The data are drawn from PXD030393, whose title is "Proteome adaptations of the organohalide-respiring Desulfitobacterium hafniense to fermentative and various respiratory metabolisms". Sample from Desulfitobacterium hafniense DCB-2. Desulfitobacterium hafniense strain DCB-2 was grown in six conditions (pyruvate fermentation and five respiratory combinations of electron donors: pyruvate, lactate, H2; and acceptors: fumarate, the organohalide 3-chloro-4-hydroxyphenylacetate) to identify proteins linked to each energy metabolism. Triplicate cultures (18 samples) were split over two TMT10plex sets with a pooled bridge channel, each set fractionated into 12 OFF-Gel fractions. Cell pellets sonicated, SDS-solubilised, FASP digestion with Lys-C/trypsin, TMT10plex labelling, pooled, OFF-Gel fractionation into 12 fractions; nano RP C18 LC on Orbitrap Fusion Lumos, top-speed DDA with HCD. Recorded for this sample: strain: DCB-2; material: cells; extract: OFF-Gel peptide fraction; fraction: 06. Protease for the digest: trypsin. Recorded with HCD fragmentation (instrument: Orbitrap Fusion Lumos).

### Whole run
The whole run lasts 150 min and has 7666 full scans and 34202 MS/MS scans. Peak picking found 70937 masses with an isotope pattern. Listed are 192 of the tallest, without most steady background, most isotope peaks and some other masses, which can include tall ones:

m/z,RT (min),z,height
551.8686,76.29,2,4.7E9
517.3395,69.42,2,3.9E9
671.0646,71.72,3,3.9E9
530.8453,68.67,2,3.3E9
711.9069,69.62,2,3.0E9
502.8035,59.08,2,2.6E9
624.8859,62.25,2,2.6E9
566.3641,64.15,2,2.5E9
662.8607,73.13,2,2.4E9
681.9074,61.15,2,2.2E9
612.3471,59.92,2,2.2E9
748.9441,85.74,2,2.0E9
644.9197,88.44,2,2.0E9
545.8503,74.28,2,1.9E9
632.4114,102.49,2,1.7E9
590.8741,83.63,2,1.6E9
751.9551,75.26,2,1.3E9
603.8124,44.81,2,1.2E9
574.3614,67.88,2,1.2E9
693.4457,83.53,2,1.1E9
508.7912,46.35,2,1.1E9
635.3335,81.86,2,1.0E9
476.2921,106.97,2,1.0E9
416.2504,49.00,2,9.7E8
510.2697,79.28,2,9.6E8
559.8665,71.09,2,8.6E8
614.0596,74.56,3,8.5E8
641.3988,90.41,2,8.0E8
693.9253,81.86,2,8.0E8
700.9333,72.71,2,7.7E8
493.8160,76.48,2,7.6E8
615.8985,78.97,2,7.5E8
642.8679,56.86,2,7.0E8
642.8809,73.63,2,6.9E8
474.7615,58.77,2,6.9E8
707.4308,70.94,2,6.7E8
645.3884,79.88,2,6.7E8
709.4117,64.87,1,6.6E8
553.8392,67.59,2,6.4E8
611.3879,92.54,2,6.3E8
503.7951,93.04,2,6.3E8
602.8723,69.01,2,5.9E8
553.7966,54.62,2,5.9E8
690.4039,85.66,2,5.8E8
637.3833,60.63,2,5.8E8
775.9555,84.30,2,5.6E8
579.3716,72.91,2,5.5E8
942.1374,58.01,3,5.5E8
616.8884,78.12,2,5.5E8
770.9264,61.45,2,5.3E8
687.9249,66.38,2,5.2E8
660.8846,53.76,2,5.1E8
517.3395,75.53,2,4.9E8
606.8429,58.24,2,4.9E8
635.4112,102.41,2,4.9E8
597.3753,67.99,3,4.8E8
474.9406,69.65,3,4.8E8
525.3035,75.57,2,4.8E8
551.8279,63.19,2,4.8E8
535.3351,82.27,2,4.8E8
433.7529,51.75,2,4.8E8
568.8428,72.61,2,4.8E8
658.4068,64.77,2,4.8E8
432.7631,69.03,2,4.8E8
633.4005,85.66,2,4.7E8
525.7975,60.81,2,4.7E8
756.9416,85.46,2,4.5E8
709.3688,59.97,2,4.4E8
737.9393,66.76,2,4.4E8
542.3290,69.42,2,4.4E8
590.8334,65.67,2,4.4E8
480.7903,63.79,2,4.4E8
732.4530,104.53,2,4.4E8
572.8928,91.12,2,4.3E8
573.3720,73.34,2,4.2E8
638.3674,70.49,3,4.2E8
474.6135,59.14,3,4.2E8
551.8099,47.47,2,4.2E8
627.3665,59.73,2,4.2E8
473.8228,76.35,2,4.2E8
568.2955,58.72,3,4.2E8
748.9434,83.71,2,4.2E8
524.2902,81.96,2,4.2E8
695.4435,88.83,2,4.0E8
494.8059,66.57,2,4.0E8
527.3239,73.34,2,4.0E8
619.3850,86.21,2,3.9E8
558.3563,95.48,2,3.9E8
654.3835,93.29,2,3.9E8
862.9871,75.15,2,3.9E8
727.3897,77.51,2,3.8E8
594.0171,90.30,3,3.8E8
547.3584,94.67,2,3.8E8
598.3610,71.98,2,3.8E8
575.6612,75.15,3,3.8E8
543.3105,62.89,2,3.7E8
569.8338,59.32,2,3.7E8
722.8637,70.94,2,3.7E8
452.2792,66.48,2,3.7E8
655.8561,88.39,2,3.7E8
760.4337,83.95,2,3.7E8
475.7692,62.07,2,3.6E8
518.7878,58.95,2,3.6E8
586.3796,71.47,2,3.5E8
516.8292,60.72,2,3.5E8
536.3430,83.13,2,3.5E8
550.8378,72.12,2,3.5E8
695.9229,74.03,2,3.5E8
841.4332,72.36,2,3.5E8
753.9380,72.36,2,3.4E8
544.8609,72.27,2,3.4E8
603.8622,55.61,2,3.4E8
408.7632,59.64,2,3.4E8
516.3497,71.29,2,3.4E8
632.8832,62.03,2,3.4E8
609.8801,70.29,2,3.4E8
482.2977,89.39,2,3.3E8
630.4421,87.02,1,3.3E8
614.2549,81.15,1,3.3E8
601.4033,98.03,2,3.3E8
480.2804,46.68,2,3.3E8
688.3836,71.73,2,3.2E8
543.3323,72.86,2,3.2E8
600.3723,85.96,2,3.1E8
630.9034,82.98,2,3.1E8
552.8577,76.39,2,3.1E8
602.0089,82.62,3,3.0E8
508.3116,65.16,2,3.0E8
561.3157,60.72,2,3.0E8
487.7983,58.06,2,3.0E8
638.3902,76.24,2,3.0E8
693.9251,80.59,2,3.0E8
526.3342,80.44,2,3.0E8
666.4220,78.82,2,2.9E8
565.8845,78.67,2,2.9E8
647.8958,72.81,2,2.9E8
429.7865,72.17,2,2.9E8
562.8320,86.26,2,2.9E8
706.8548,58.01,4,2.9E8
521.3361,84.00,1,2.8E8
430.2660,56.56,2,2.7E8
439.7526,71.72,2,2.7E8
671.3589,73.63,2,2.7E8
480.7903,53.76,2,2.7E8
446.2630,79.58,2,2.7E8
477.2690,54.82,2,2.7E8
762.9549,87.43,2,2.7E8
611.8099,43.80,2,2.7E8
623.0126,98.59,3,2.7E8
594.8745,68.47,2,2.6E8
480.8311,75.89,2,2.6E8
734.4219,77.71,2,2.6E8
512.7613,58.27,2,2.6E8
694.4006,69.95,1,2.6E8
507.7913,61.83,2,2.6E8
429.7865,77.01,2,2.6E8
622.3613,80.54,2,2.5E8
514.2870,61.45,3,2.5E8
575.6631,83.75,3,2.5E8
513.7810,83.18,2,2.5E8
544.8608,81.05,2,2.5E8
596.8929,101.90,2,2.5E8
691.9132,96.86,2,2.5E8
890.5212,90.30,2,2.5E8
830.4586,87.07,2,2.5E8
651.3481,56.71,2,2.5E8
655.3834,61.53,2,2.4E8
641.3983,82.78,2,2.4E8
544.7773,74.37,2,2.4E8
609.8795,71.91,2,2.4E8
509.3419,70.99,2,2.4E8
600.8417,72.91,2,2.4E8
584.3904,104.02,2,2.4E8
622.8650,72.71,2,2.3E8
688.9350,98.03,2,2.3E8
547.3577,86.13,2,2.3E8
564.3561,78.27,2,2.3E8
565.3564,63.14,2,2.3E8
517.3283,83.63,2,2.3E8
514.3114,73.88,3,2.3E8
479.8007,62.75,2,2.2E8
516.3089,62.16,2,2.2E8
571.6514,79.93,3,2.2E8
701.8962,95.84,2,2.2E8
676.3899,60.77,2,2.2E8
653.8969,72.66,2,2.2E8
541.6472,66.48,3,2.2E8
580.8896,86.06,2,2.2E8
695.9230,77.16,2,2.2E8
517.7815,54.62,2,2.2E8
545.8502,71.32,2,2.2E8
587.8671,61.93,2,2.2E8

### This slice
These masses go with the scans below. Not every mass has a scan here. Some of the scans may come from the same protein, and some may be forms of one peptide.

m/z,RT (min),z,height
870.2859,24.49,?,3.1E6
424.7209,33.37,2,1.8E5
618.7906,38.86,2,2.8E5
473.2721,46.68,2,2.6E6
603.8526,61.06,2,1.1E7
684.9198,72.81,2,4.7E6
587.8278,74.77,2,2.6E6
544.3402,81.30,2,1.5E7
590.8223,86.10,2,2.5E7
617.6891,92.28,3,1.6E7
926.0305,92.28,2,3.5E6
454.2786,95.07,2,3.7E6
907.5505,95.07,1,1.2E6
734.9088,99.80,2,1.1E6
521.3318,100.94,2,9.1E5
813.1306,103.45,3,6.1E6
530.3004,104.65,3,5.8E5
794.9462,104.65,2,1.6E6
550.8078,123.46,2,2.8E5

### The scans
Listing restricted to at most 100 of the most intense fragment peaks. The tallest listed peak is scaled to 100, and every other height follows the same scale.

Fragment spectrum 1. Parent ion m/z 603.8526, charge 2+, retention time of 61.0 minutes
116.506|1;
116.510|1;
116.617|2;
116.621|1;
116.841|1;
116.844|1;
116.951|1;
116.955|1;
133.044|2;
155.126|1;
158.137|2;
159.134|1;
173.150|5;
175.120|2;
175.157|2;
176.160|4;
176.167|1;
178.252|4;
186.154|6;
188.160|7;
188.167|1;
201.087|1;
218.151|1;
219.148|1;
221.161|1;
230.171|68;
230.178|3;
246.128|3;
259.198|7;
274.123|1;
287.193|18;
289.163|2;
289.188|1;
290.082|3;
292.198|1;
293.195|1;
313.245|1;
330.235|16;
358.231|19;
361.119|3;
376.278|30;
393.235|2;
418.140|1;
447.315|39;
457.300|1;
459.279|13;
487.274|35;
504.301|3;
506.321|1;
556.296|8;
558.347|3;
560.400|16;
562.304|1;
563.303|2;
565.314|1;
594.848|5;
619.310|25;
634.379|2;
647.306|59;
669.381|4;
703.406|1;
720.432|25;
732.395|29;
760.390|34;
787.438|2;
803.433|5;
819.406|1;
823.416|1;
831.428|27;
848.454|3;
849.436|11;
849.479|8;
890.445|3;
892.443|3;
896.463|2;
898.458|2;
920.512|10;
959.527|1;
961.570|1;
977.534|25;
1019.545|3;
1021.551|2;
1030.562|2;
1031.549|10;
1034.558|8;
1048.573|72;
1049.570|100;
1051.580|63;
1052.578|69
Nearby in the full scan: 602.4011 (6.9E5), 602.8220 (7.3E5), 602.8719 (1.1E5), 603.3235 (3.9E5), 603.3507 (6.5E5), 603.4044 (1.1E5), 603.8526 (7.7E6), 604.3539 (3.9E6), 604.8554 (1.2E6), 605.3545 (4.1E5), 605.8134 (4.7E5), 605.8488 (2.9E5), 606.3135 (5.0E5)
Fragment matches:
376.278 → y1
447.315 → y2
560.400 → y3
720.432 → y4
849.479 → y5
920.512 → y6
287.193 → b1
358.231 → b2
487.274 → b3
647.306 → b4
760.390 → b5
831.428 → b6
703.406 → y4-NH3
259.198 → a1
330.235 → a2
459.279 → a3
619.310 → a4
732.395 → a5
803.433 → a6
594.848 → prec-H2O++
361.119 → internal-AEC[Carbamidomethyl]
133.044 → immonium C(cam)
230.171 → whole tag
Peptide candidates:
1) [TMT6plex]-GAEC[Carbamidomethyl]IAK[TMT6plex], 0.99
From: uroporphyrinogen-III C-methyltransferase (Dhaf_3353, B8G2M1)

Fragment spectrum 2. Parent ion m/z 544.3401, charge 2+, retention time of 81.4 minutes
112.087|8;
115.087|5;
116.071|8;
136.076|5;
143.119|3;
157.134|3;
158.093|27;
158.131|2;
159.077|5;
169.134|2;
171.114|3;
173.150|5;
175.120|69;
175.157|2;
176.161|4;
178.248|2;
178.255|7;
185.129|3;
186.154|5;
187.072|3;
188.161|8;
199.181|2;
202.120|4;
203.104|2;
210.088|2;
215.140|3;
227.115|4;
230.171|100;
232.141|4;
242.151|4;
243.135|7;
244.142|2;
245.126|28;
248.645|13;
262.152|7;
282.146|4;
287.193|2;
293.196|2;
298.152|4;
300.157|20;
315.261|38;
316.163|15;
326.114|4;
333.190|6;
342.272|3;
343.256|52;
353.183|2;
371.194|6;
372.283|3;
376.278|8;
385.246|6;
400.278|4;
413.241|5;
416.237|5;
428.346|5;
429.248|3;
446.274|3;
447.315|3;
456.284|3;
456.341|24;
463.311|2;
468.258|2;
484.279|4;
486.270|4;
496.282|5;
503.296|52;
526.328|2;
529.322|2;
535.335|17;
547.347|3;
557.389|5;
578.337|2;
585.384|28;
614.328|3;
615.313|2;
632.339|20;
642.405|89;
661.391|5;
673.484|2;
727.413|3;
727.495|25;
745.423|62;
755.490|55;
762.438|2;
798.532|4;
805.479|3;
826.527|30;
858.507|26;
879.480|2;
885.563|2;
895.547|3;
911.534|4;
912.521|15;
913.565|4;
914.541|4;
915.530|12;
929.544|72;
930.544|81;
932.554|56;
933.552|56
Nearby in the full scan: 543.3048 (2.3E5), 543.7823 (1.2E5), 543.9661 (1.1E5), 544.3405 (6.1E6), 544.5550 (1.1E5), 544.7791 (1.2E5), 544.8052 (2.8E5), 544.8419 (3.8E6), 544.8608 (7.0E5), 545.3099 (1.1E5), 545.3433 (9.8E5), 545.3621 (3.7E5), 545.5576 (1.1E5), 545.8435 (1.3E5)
Fragment matches:
175.120 → y1
262.152 → y2
333.190 → y3
446.274 → y4
503.296 → y5
632.339 → y6
745.423 → y7
343.256 → b1
456.341 → b2
585.384 → b3
642.405 → b4
755.490 → b5
826.527 → b6
913.565 → b7
158.093 → y1-NH3
244.142 → y2-H2O
245.126 → y2-NH3
316.163 → y3-NH3
429.248 → y4-NH3
486.270 → y5-NH3
614.328 → y6-H2O
615.313 → y6-NH3
727.413 → y7-H2O
895.547 → b7-H2O
315.261 → a1
428.346 → a2
557.389 → a3
727.495 → a5
798.532 → a6
885.563 → a7
535.335 → prec-H2O++
143.119 → internal-GL-CO
157.134 → internal-LA-CO
159.077 → internal-AS
171.114 → internal-GL
185.129 → internal-LA
187.072 → internal-EG
215.140 → internal-IE-CO
242.151 → internal-GLA
243.135 → internal-IE
282.146 → internal-IEG-H2O
300.157 → internal-IEG
371.194 → internal-EGLA
413.241 → internal-IEGL
112.087 → immonium R-NH3
230.171 → whole tag
Peptide candidates:
1) [TMT6plex]-IIEGLASR, 0.99
From: uroporphyrinogen-III C-methyltransferase (Dhaf_3353, B8G2M1)

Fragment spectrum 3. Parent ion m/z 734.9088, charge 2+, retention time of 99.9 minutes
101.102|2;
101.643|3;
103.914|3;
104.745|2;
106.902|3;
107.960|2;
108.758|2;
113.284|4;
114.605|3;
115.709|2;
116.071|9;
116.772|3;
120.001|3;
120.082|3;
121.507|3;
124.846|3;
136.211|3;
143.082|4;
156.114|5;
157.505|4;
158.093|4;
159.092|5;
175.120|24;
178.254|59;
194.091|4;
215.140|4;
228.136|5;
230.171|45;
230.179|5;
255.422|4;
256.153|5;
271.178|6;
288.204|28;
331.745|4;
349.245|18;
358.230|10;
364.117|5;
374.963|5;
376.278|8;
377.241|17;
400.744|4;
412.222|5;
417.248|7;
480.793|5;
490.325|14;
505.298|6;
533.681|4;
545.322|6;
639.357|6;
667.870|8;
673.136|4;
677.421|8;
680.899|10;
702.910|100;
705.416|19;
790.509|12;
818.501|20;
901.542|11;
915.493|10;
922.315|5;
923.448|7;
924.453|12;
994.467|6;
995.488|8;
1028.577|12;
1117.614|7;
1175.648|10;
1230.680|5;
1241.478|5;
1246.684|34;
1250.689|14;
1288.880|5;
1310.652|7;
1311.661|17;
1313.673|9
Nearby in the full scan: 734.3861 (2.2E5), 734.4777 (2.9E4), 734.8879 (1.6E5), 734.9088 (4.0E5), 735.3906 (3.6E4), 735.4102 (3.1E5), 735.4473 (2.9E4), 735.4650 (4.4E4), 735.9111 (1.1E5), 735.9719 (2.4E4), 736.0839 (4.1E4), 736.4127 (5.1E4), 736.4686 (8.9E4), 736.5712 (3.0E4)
Fragment matches:
175.120 → y1
288.204 → y2
417.248 → y3
377.241 → b1
490.325 → b2
705.416 → b4
818.501 → b5
158.093 → y1-NH3
271.178 → y2-NH3
915.493 → y8-CH4SO
1028.577 → y9-CH4SO
901.542 → b6-CH4SO
1117.614 → b8-CH4SO
349.245 → a1
677.421 → a4
790.509 → a5
702.910 → prec-CH4SO++
364.117 → internal-M[Oxidation]SE
120.082 → immonium F
230.171 → whole tag
Peptide candidates:
1) [TMT6plex]-FLTNLM[Oxidation]SEIR, 0.99
From: Queuine tRNA-ribosyltransferase (tgt, B8FQV2)

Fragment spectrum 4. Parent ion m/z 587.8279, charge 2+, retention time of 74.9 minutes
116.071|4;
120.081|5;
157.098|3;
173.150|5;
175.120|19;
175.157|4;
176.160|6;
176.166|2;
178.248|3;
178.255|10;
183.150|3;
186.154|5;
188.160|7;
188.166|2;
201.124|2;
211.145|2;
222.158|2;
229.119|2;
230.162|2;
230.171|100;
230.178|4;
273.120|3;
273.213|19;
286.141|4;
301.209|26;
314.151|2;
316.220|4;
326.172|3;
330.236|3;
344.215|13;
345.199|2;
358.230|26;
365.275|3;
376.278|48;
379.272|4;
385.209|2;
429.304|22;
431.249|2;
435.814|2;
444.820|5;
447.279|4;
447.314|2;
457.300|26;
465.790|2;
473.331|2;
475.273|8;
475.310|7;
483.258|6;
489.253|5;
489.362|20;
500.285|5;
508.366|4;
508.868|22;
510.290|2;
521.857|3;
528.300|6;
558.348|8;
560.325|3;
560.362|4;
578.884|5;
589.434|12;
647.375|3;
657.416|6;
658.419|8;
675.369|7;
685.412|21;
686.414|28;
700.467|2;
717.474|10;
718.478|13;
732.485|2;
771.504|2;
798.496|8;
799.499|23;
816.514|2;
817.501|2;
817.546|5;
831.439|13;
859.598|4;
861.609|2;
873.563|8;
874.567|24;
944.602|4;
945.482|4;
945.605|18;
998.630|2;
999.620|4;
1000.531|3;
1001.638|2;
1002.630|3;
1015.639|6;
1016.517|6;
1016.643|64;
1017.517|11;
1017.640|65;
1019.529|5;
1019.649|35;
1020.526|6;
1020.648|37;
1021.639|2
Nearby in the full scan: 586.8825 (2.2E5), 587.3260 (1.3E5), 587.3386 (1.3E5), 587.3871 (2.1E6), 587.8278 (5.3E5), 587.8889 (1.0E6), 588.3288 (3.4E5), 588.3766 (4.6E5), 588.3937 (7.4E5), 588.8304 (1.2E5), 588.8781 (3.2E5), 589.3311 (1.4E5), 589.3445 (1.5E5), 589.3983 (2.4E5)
Fragment matches:
175.120 → y1
500.285 → y4
831.439 → y7
344.215 → b1
528.300 → b3
675.369 → b4
1000.531 → b7
273.120 → y2-NH3
483.258 → y4-NH3
510.290 → b3-H2O
316.220 → a1
647.375 → a4
120.081 → immonium F
230.171 → whole tag
Peptide candidates:
1) [TMT6plex]-NPSFPLDR, 0.80
2) another sequence or form, 0.20
From: Peptidase M28 (Dhaf_4201, B8FTW6), if the peptide is right

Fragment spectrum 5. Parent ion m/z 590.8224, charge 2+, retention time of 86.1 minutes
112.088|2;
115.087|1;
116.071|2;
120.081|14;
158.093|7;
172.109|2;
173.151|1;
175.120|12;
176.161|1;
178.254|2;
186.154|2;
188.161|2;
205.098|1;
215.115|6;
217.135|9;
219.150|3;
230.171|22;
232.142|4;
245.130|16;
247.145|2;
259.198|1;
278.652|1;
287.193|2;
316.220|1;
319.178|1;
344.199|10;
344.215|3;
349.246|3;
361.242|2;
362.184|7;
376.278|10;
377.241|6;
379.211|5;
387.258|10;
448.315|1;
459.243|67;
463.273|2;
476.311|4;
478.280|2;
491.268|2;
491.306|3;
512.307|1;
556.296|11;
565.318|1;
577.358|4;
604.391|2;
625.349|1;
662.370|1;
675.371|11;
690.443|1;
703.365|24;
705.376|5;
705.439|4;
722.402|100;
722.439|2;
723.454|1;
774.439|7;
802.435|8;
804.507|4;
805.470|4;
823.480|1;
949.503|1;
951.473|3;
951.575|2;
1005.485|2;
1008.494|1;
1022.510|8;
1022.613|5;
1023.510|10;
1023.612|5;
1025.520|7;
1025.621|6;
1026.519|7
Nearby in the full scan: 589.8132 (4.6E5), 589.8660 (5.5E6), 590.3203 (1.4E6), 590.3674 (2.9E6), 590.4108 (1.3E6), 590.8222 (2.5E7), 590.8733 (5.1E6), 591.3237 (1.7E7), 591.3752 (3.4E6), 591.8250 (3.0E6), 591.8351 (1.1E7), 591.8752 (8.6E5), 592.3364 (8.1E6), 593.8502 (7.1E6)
Fragment matches:
175.120 → y1
232.142 → y2
379.211 → y3
478.280 → y4
625.349 → y5
722.402 → y6
287.193 → b1
344.215 → b2
459.243 → b3
556.296 → b4
703.365 → b5
802.435 → b6
949.503 → b7
158.093 → y1-NH3
215.115 → y2-NH3
362.184 → y3-NH3
705.376 → y6-NH3
259.198 → a1
316.220 → a2
675.371 → a5
774.439 → a6
205.098 → internal-FG
217.135 → internal-PF-CO
219.150 → internal-FV-CO
245.130 → internal-PF
247.145 → internal-FV
344.199 → internal-PFV
491.268 → internal-PFVF
112.088 → immonium R-NH3
120.081 → immonium F
230.171 → whole tag
Peptide candidates:
1) [TMT6plex]-GGDPFVFGR, 0.99
From: uroporphyrinogen-III C-methyltransferase (Dhaf_3353, B8G2M1)

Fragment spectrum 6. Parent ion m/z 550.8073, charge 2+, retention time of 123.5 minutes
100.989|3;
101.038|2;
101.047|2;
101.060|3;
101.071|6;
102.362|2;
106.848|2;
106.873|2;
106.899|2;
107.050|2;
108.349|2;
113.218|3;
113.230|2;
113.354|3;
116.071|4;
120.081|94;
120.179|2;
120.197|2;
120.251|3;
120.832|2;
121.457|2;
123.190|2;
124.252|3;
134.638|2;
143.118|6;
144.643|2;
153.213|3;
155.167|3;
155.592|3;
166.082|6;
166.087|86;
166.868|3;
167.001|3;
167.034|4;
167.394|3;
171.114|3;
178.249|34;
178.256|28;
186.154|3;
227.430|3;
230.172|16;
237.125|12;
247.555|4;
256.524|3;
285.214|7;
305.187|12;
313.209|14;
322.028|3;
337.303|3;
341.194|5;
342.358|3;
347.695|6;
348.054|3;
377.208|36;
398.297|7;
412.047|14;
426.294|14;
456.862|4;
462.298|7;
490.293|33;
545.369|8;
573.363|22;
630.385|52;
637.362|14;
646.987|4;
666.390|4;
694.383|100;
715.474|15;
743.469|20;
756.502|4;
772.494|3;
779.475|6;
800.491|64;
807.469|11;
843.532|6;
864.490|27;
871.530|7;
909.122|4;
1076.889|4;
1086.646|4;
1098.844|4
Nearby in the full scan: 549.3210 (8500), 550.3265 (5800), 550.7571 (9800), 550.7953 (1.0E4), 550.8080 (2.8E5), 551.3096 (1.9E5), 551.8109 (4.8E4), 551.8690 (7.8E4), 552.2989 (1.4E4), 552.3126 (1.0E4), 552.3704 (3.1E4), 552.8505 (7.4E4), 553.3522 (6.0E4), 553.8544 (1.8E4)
Fragment matches:
166.087 → y1
237.125 → y2
377.208 → b1
490.293 → b2
637.362 → b3
694.383 → b4
807.469 → b5
864.490 → b6
426.294 → b2-CH4SO
573.363 → b3-CH4SO
630.385 → b4-CH4SO
743.469 → b5-CH4SO
800.491 → b6-CH4SO
871.530 → b7-CH4SO
462.298 → a2
666.390 → a4
779.475 → a5
143.118 → internal-GL-CO
171.114 → internal-GL
120.081 → immonium F
230.172 → whole tag
Peptide candidates:
1) [TMT6plex]-M[Oxidation]LFGLGAF, 0.99
From: Peptidase M28 (Dhaf_4201, B8FTW6)

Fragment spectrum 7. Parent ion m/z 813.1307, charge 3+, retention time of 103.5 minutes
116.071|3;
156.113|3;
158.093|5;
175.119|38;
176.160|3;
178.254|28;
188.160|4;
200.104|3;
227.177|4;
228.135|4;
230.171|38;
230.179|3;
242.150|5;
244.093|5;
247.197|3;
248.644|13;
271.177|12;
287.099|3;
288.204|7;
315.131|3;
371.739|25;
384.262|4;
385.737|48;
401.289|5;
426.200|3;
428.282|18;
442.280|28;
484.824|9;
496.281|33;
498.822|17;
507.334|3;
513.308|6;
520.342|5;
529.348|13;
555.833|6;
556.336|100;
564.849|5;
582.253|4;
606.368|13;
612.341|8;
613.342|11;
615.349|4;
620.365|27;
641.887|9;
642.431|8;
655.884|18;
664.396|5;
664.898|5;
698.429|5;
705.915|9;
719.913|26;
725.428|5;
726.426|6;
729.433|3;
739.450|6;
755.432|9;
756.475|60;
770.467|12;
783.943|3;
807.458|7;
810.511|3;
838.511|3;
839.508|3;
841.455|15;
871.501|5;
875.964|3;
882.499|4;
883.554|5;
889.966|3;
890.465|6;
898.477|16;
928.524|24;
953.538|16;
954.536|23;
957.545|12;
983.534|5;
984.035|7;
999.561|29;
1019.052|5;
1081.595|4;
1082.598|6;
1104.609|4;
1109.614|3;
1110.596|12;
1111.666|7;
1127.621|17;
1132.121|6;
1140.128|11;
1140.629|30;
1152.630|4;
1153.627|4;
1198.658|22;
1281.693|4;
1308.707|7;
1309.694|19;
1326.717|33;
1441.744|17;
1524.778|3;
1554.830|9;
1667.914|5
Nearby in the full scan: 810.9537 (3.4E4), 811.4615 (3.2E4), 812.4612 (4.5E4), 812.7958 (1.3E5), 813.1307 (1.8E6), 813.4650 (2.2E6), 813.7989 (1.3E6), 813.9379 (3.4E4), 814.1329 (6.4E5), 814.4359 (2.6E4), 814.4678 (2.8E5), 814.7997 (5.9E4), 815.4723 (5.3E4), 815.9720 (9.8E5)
Fragment matches: nothing assigned
Peptide candidates: no confident match

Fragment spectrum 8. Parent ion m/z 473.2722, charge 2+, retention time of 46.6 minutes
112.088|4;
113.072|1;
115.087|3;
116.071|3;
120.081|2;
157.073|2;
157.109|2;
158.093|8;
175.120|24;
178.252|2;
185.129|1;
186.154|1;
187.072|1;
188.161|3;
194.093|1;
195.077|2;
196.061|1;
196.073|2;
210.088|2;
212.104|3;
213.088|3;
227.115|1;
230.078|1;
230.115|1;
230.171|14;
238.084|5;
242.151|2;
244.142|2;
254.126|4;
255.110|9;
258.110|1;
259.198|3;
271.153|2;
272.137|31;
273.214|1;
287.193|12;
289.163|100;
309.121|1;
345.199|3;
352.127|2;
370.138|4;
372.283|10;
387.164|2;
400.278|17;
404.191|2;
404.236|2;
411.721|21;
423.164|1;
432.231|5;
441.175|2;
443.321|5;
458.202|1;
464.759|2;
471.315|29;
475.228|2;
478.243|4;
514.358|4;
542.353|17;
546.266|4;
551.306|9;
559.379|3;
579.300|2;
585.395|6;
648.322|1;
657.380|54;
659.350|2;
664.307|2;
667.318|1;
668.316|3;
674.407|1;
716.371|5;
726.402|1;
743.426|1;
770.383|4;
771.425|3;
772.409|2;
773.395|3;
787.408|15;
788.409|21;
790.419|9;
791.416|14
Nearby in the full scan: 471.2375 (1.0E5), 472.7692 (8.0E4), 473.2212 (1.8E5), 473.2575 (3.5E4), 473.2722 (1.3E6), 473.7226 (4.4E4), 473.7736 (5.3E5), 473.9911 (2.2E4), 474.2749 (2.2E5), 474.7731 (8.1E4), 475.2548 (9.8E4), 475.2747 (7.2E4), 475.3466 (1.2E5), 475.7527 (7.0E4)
Fragment matches:
175.120 → y1
289.163 → y2
404.191 → y3
475.228 → y4
546.266 → y5
659.350 → y6
287.193 → b1
400.278 → b2
471.315 → b3
542.353 → b4
657.380 → b5
771.425 → b6
157.109 → y1-H2O
158.093 → y1-NH3
271.153 → y2-H2O
272.137 → y2-NH3
387.164 → y3-NH3
458.202 → y4-NH3
259.198 → a1
372.283 → a2
443.321 → a3
514.358 → a4
743.426 → a6
464.759 → prec-NH3++
185.129 → internal-LA
187.072 → internal-AD
230.078 → internal-DN
258.110 → internal-AAD
112.088 → immonium R-NH3
230.171 → whole tag
Peptide candidates:
1) [TMT6plex]-GLAADNR, 0.99
From: Peptidase U32 (Dhaf_3558, B8FQB5)

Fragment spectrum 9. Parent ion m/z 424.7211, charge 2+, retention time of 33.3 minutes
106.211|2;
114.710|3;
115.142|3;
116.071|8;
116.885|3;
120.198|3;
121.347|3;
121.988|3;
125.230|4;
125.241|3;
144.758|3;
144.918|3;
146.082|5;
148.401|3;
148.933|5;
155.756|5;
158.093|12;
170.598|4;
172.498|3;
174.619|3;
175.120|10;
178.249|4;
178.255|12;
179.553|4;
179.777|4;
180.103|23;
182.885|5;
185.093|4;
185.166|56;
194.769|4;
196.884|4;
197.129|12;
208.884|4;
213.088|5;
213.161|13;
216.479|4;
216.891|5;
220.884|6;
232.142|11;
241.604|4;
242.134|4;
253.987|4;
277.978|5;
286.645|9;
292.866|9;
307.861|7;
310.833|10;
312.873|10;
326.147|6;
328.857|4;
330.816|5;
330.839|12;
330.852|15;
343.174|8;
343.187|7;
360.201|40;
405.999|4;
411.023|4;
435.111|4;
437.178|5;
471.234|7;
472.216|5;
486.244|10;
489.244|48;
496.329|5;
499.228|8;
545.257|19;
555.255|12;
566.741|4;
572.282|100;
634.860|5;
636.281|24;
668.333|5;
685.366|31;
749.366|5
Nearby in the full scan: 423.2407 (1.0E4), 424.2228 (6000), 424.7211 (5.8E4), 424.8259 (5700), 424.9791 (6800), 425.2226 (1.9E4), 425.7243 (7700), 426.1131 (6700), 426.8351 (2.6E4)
Fragment matches:
175.120 → y1
232.142 → y2
636.281 → y5
749.366 → y6
213.161 → b2
360.201 → b3
489.244 → b4
158.093 → y1-NH3
343.174 → y3-NH3
472.216 → y4-NH3
572.282 → y5-CH4SO
685.366 → y6-CH4SO
471.234 → b4-H2O
185.166 → a2
Peptide candidates:
1) VLM[Oxidation]EQGR, 0.99
From: uroporphyrinogen-III C-methyltransferase (Dhaf_3353, B8G2M1)

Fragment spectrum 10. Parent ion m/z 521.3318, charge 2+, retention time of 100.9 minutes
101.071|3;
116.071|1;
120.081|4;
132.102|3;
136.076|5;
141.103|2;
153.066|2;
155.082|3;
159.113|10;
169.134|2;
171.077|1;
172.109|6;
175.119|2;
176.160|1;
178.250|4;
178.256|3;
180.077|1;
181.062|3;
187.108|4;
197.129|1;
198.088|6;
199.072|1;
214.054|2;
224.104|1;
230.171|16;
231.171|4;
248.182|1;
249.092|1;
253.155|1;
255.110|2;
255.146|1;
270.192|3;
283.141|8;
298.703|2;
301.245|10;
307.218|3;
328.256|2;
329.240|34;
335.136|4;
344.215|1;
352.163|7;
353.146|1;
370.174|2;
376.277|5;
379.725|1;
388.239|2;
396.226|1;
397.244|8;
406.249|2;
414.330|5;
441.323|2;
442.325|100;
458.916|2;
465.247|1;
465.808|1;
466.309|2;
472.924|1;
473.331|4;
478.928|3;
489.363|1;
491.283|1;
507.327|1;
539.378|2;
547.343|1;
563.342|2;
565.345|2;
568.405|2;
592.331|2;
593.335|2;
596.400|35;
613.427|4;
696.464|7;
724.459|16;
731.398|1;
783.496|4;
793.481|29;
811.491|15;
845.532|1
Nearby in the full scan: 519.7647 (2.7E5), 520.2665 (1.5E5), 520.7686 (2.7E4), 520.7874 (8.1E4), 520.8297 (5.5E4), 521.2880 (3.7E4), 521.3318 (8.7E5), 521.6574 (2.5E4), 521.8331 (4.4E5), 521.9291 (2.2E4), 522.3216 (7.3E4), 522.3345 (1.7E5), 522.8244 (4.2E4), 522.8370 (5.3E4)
Fragment matches:
132.102 → y1
231.171 → y2
329.240 → b1
442.325 → b2
539.378 → b3
596.400 → b4
724.459 → b5
811.491 → b6
793.481 → b6-H2O
301.245 → a1
414.330 → a2
568.405 → a4
696.464 → a5
783.496 → a6
155.082 → internal-PG
159.113 → internal-SV-CO
187.108 → internal-SV
283.141 → internal-PGQ
370.174 → internal-PGQS
396.226 → internal-LPGQ
101.071 → immonium Q
230.171 → whole tag
Peptide candidates:
1) [TMT6plex]-VLPGQSVL, 0.99
From: uroporphyrinogen-III C-methyltransferase (Dhaf_3353, B8G2M1)

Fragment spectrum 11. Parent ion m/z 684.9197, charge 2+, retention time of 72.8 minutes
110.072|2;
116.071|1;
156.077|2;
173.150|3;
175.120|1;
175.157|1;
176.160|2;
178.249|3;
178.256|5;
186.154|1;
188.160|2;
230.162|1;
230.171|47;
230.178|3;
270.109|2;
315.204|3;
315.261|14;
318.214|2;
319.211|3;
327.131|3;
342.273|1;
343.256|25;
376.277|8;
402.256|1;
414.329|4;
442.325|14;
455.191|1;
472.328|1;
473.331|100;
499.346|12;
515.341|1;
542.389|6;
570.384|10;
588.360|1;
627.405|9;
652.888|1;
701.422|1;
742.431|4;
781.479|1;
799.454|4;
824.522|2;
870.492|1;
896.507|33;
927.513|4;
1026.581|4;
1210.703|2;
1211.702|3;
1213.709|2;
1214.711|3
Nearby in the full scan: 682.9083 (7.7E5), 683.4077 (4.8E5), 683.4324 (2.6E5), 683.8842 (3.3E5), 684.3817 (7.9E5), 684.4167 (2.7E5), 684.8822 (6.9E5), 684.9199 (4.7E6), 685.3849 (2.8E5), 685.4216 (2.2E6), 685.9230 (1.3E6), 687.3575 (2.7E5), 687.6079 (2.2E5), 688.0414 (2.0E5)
Fragment matches:
376.277 → y1
473.331 → y2
588.360 → y3
742.431 → y5
799.454 → y6
870.492 → y7
927.513 → y8
1026.581 → y9
343.256 → b1
442.325 → b2
499.346 → b3
570.384 → b4
627.405 → b5
781.479 → b7
896.507 → b8
315.261 → a1
414.329 → a2
542.389 → a4
270.109 → internal-PGD
327.131 → internal-GPGD
230.171 → whole tag
Peptide candidates:
1) [TMT6plex]-LVGAGPGDPK[TMT6plex], 0.99
From: uroporphyrinogen-III C-methyltransferase (Dhaf_3353, B8G2M1)

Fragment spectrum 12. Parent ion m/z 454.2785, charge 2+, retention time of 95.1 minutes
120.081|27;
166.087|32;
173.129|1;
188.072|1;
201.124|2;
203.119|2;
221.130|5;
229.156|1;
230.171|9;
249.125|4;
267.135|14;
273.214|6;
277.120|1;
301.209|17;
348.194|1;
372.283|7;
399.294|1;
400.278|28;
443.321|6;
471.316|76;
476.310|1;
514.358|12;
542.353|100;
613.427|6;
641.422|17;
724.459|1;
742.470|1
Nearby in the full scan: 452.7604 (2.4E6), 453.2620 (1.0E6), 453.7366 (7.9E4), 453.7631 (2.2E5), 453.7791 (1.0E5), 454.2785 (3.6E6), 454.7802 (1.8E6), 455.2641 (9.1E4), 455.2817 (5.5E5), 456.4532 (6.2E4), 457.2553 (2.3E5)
Fragment matches:
166.087 → y1
267.135 → y2
301.209 → b1
400.278 → b2
471.316 → b3
542.353 → b4
641.422 → b5
742.470 → b6
249.125 → y2-H2O
348.194 → y3-H2O
724.459 → b6-H2O
273.214 → a1
372.283 → a2
443.321 → a3
514.358 → a4
613.427 → a5
173.129 → internal-VT-CO
201.124 → internal-VT
120.081 → immonium F
230.171 → whole tag
Peptide candidates:
1) [TMT6plex]-AVAAVTF, 0.99
From: uroporphyrinogen-III C-methyltransferase (Dhaf_3353, B8G2M1)

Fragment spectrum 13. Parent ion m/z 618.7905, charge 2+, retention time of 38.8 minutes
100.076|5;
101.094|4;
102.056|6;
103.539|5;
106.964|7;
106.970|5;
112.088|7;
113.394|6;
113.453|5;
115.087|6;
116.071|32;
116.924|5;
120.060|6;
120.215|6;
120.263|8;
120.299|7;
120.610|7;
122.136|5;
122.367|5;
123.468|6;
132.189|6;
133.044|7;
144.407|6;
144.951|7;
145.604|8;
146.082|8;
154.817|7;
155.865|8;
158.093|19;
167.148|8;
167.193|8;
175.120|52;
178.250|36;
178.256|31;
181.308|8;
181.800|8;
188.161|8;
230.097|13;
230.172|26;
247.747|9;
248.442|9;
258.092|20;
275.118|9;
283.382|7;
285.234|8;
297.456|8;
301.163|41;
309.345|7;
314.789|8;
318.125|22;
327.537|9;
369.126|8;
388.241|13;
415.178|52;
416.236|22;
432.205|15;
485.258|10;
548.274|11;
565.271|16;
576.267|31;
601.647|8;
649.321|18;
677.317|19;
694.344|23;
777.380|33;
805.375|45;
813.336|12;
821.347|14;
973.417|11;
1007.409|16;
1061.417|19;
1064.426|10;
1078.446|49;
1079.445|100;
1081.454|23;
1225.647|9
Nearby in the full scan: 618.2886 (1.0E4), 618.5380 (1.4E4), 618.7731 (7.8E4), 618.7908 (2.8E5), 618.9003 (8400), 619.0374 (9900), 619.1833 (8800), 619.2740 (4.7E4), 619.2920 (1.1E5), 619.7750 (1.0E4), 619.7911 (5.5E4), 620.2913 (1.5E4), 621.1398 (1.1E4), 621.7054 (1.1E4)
Fragment matches:
175.120 → y1
432.205 → y3
821.347 → y6
416.236 → b2
576.267 → b3
677.317 → b4
805.375 → b5
158.093 → y1-NH3
318.125 → y2-NH3
415.178 → y3-NH3
388.241 → a2
548.274 → a3
649.321 → a4
777.380 → a5
102.056 → immonium E
112.088 → immonium R-NH3
133.044 → immonium C(cam)
230.172 → whole tag
Peptide candidates:
1) [TMT6plex]-GEC[Carbamidomethyl]TQPC[Carbamidomethyl]R, 0.45
2) another sequence or form, 0.55
From: Peptidase U32 (Dhaf_3558, B8FQB5), if the peptide is right

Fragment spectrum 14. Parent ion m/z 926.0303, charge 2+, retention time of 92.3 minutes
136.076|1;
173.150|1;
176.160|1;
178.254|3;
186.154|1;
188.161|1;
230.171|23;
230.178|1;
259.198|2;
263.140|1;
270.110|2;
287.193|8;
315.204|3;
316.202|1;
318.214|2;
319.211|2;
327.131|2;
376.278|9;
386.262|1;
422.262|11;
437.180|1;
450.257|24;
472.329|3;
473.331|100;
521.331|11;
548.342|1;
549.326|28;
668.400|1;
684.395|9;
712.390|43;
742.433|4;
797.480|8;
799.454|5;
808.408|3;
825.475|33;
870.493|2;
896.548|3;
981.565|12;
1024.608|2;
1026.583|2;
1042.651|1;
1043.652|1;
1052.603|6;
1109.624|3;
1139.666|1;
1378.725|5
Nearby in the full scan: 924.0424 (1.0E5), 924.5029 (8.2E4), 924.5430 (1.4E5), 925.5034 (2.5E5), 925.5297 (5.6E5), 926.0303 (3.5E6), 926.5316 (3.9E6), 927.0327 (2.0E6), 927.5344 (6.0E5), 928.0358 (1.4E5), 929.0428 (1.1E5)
Relative to scan 11, this peptide measures about 482.22 Da heavier. Shared peaks include scan 11's y1, y2, y5, y6, y7 and y9. Moved by the same mass: that scan's b1 to 825.475 (b5 here), b3 to 981.565 (b7 here), b4 to 1052.603 (b8 here), b5 to 1109.624 (b9 here), b8 to 1378.725 (b12 here).
Fragment matches:
376.278 → y1
473.331 → y2
742.433 → y5
799.454 → y6
870.493 → y7
1026.583 → y9
1139.666 → y10
287.193 → b1
450.257 → b2
549.326 → b3
712.390 → b4
825.475 → b5
981.565 → b7
1052.603 → b8
1109.624 → b9
1378.725 → b12
259.198 → a1
422.262 → a2
521.331 → a3
684.395 → a4
797.480 → a5
1024.608 → a8
263.140 → internal-YV
270.110 → internal-PGD
327.131 → internal-GPGD
136.076 → immonium Y
230.171 → whole tag
Peptide candidates:
1) [TMT6plex]-GYVYLVGAGPGDPK[TMT6plex], 0.99
From: uroporphyrinogen-III C-methyltransferase (Dhaf_3353, B8G2M1)

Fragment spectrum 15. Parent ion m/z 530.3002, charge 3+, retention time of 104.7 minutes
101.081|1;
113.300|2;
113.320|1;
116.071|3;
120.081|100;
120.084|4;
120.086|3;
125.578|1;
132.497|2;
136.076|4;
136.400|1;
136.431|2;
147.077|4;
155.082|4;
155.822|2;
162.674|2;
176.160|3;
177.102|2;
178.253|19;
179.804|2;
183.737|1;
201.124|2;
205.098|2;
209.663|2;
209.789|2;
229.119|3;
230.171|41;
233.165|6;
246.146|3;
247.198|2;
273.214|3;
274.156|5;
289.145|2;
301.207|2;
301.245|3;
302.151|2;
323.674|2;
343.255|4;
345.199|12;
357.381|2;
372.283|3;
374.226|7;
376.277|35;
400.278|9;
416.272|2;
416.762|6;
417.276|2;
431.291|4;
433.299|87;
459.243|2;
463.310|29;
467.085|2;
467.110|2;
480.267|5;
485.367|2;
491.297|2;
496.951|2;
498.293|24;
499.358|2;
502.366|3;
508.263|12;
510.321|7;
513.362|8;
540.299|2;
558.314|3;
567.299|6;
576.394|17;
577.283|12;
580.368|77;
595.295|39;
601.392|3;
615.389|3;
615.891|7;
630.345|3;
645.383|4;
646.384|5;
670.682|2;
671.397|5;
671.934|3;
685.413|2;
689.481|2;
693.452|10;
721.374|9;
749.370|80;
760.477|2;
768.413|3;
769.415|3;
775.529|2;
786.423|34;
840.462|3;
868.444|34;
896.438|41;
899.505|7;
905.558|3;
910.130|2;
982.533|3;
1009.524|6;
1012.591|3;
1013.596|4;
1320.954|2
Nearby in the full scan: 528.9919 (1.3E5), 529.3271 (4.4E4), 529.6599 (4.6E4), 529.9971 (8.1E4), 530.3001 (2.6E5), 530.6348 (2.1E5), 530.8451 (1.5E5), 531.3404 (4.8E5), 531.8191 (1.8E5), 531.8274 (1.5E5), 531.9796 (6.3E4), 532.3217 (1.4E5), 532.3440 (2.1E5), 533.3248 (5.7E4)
Fragment matches:
376.277 → y1
433.299 → y2
580.368 → y3
693.452 → y4
345.199 → b1
508.263 → b2
595.295 → b3
749.370 → b5
896.438 → b6
1009.524 → b7
416.272 → y2-NH3
577.283 → b3-H2O
480.267 → a2
567.299 → a3
721.374 → a5
868.444 → a6
155.082 → internal-PG
177.102 → internal-GF-CO
205.098 → internal-GF
302.151 → internal-PGF
120.081 → immonium F
136.076 → immonium Y
230.171 → whole tag
Peptide candidates:
1) [TMT6plex]-DYSPGFLFGK[TMT6plex], 0.99
From: Peptidase U32 (Dhaf_3558, B8FQB5)

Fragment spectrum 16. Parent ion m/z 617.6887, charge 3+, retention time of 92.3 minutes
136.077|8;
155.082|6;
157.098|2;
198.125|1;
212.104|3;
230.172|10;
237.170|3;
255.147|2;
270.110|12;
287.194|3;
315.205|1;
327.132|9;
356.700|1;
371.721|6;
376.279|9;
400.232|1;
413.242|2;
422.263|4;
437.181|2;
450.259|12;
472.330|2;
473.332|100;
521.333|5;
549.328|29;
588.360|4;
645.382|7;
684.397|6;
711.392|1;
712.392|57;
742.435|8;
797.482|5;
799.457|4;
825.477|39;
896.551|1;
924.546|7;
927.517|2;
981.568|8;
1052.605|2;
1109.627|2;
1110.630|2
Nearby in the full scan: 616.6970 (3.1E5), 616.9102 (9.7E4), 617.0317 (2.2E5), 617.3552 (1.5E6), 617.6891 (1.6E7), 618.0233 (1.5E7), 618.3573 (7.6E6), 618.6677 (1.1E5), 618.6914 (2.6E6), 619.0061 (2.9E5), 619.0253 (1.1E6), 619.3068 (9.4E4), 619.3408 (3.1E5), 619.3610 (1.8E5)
Same neutral mass as scan 14, at another charge and at about the same time. Shared peaks include that scan's b5, b7, b8, b9, y1, y2, y5 and y6.
Fragment matches:
376.279 → y1
473.332 → y2
237.170 → y2++
588.360 → y3
645.382 → y4
742.435 → y5
371.721 → y5++
799.457 → y6
400.232 → y6++
927.517 → y8
287.194 → b1
450.259 → b2
549.328 → b3
712.392 → b4
825.477 → b5
924.546 → b6
981.568 → b7
1052.605 → b8
1109.627 → b9
422.263 → a2
521.333 → a3
684.397 → a4
797.482 → a5
896.551 → a6
155.082 → internal-GP
157.098 → internal-VG
212.104 → internal-GPG
270.110 → internal-PGD
327.132 → internal-GPGD
136.077 → immonium Y
230.172 → whole tag
1110.630 → b9 isotope
Peptide candidates:
1) [TMT6plex]-GYVYLVGAGPGDPK[TMT6plex], 0.99
From: uroporphyrinogen-III C-methyltransferase (Dhaf_3353, B8G2M1)

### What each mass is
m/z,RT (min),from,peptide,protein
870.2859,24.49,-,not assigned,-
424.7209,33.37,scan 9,VLM[Oxidation]EQGR,uroporphyrinogen-III C-methyltransferase (B8G2M1)
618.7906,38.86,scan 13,[TMT6plex]-GEC[Carbamidomethyl]TQPC[Carbamidomethyl]R (only a guess),"Peptidase U32 (B8FQB5), if the peptide is right"
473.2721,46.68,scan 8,[TMT6plex]-GLAADNR,Peptidase U32 (B8FQB5)
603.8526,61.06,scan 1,[TMT6plex]-GAEC[Carbamidomethyl]IAK[TMT6plex],uroporphyrinogen-III C-methyltransferase (B8G2M1)
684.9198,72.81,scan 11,[TMT6plex]-LVGAGPGDPK[TMT6plex],uroporphyrinogen-III C-methyltransferase (B8G2M1)
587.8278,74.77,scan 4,[TMT6plex]-NPSFPLDR (uncertain),"Peptidase M28 (B8FTW6), if the peptide is right"
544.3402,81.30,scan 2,[TMT6plex]-IIEGLASR,uroporphyrinogen-III C-methyltransferase (B8G2M1)
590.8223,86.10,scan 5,[TMT6plex]-GGDPFVFGR,uroporphyrinogen-III C-methyltransferase (B8G2M1)
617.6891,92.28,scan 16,[TMT6plex]-GYVYLVGAGPGDPK[TMT6plex],uroporphyrinogen-III C-methyltransferase (B8G2M1)
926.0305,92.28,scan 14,[TMT6plex]-GYVYLVGAGPGDPK[TMT6plex],uroporphyrinogen-III C-methyltransferase (B8G2M1)
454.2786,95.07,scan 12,[TMT6plex]-AVAAVTF,uroporphyrinogen-III C-methyltransferase (B8G2M1)
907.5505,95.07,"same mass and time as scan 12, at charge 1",[TMT6plex]-AVAAVTF,uroporphyrinogen-III C-methyltransferase (B8G2M1)
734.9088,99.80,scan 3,[TMT6plex]-FLTNLM[Oxidation]SEIR,tgt
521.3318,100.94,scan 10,[TMT6plex]-VLPGQSVL,uroporphyrinogen-III C-methyltransferase (B8G2M1)
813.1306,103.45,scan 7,not assigned,-
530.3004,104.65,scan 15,[TMT6plex]-DYSPGFLFGK[TMT6plex],Peptidase U32 (B8FQB5)
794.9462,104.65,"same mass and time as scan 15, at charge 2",[TMT6plex]-DYSPGFLFGK[TMT6plex],Peptidase U32 (B8FQB5)
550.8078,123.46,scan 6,[TMT6plex]-M[Oxidation]LFGLGAF,Peptidase M28 (B8FTW6)

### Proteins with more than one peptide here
- Scans 1, 2, 5, 9, 10, 11, 12, 14 and 16: 8 peptides of uroporphyrinogen-III C-methyltransferase (Dhaf_3353, B8G2M1). These scans cover residues 4-17, 23-29, 89-97, 324-330, 370-385 and 433-439 of its 504 residues.
- Scans 8 and 15: 2 peptides of Peptidase U32 (Dhaf_3558, B8FQB5). These scans cover residues 304-313 and 336-342 of its 430 residues. Scan 13 may belong here too.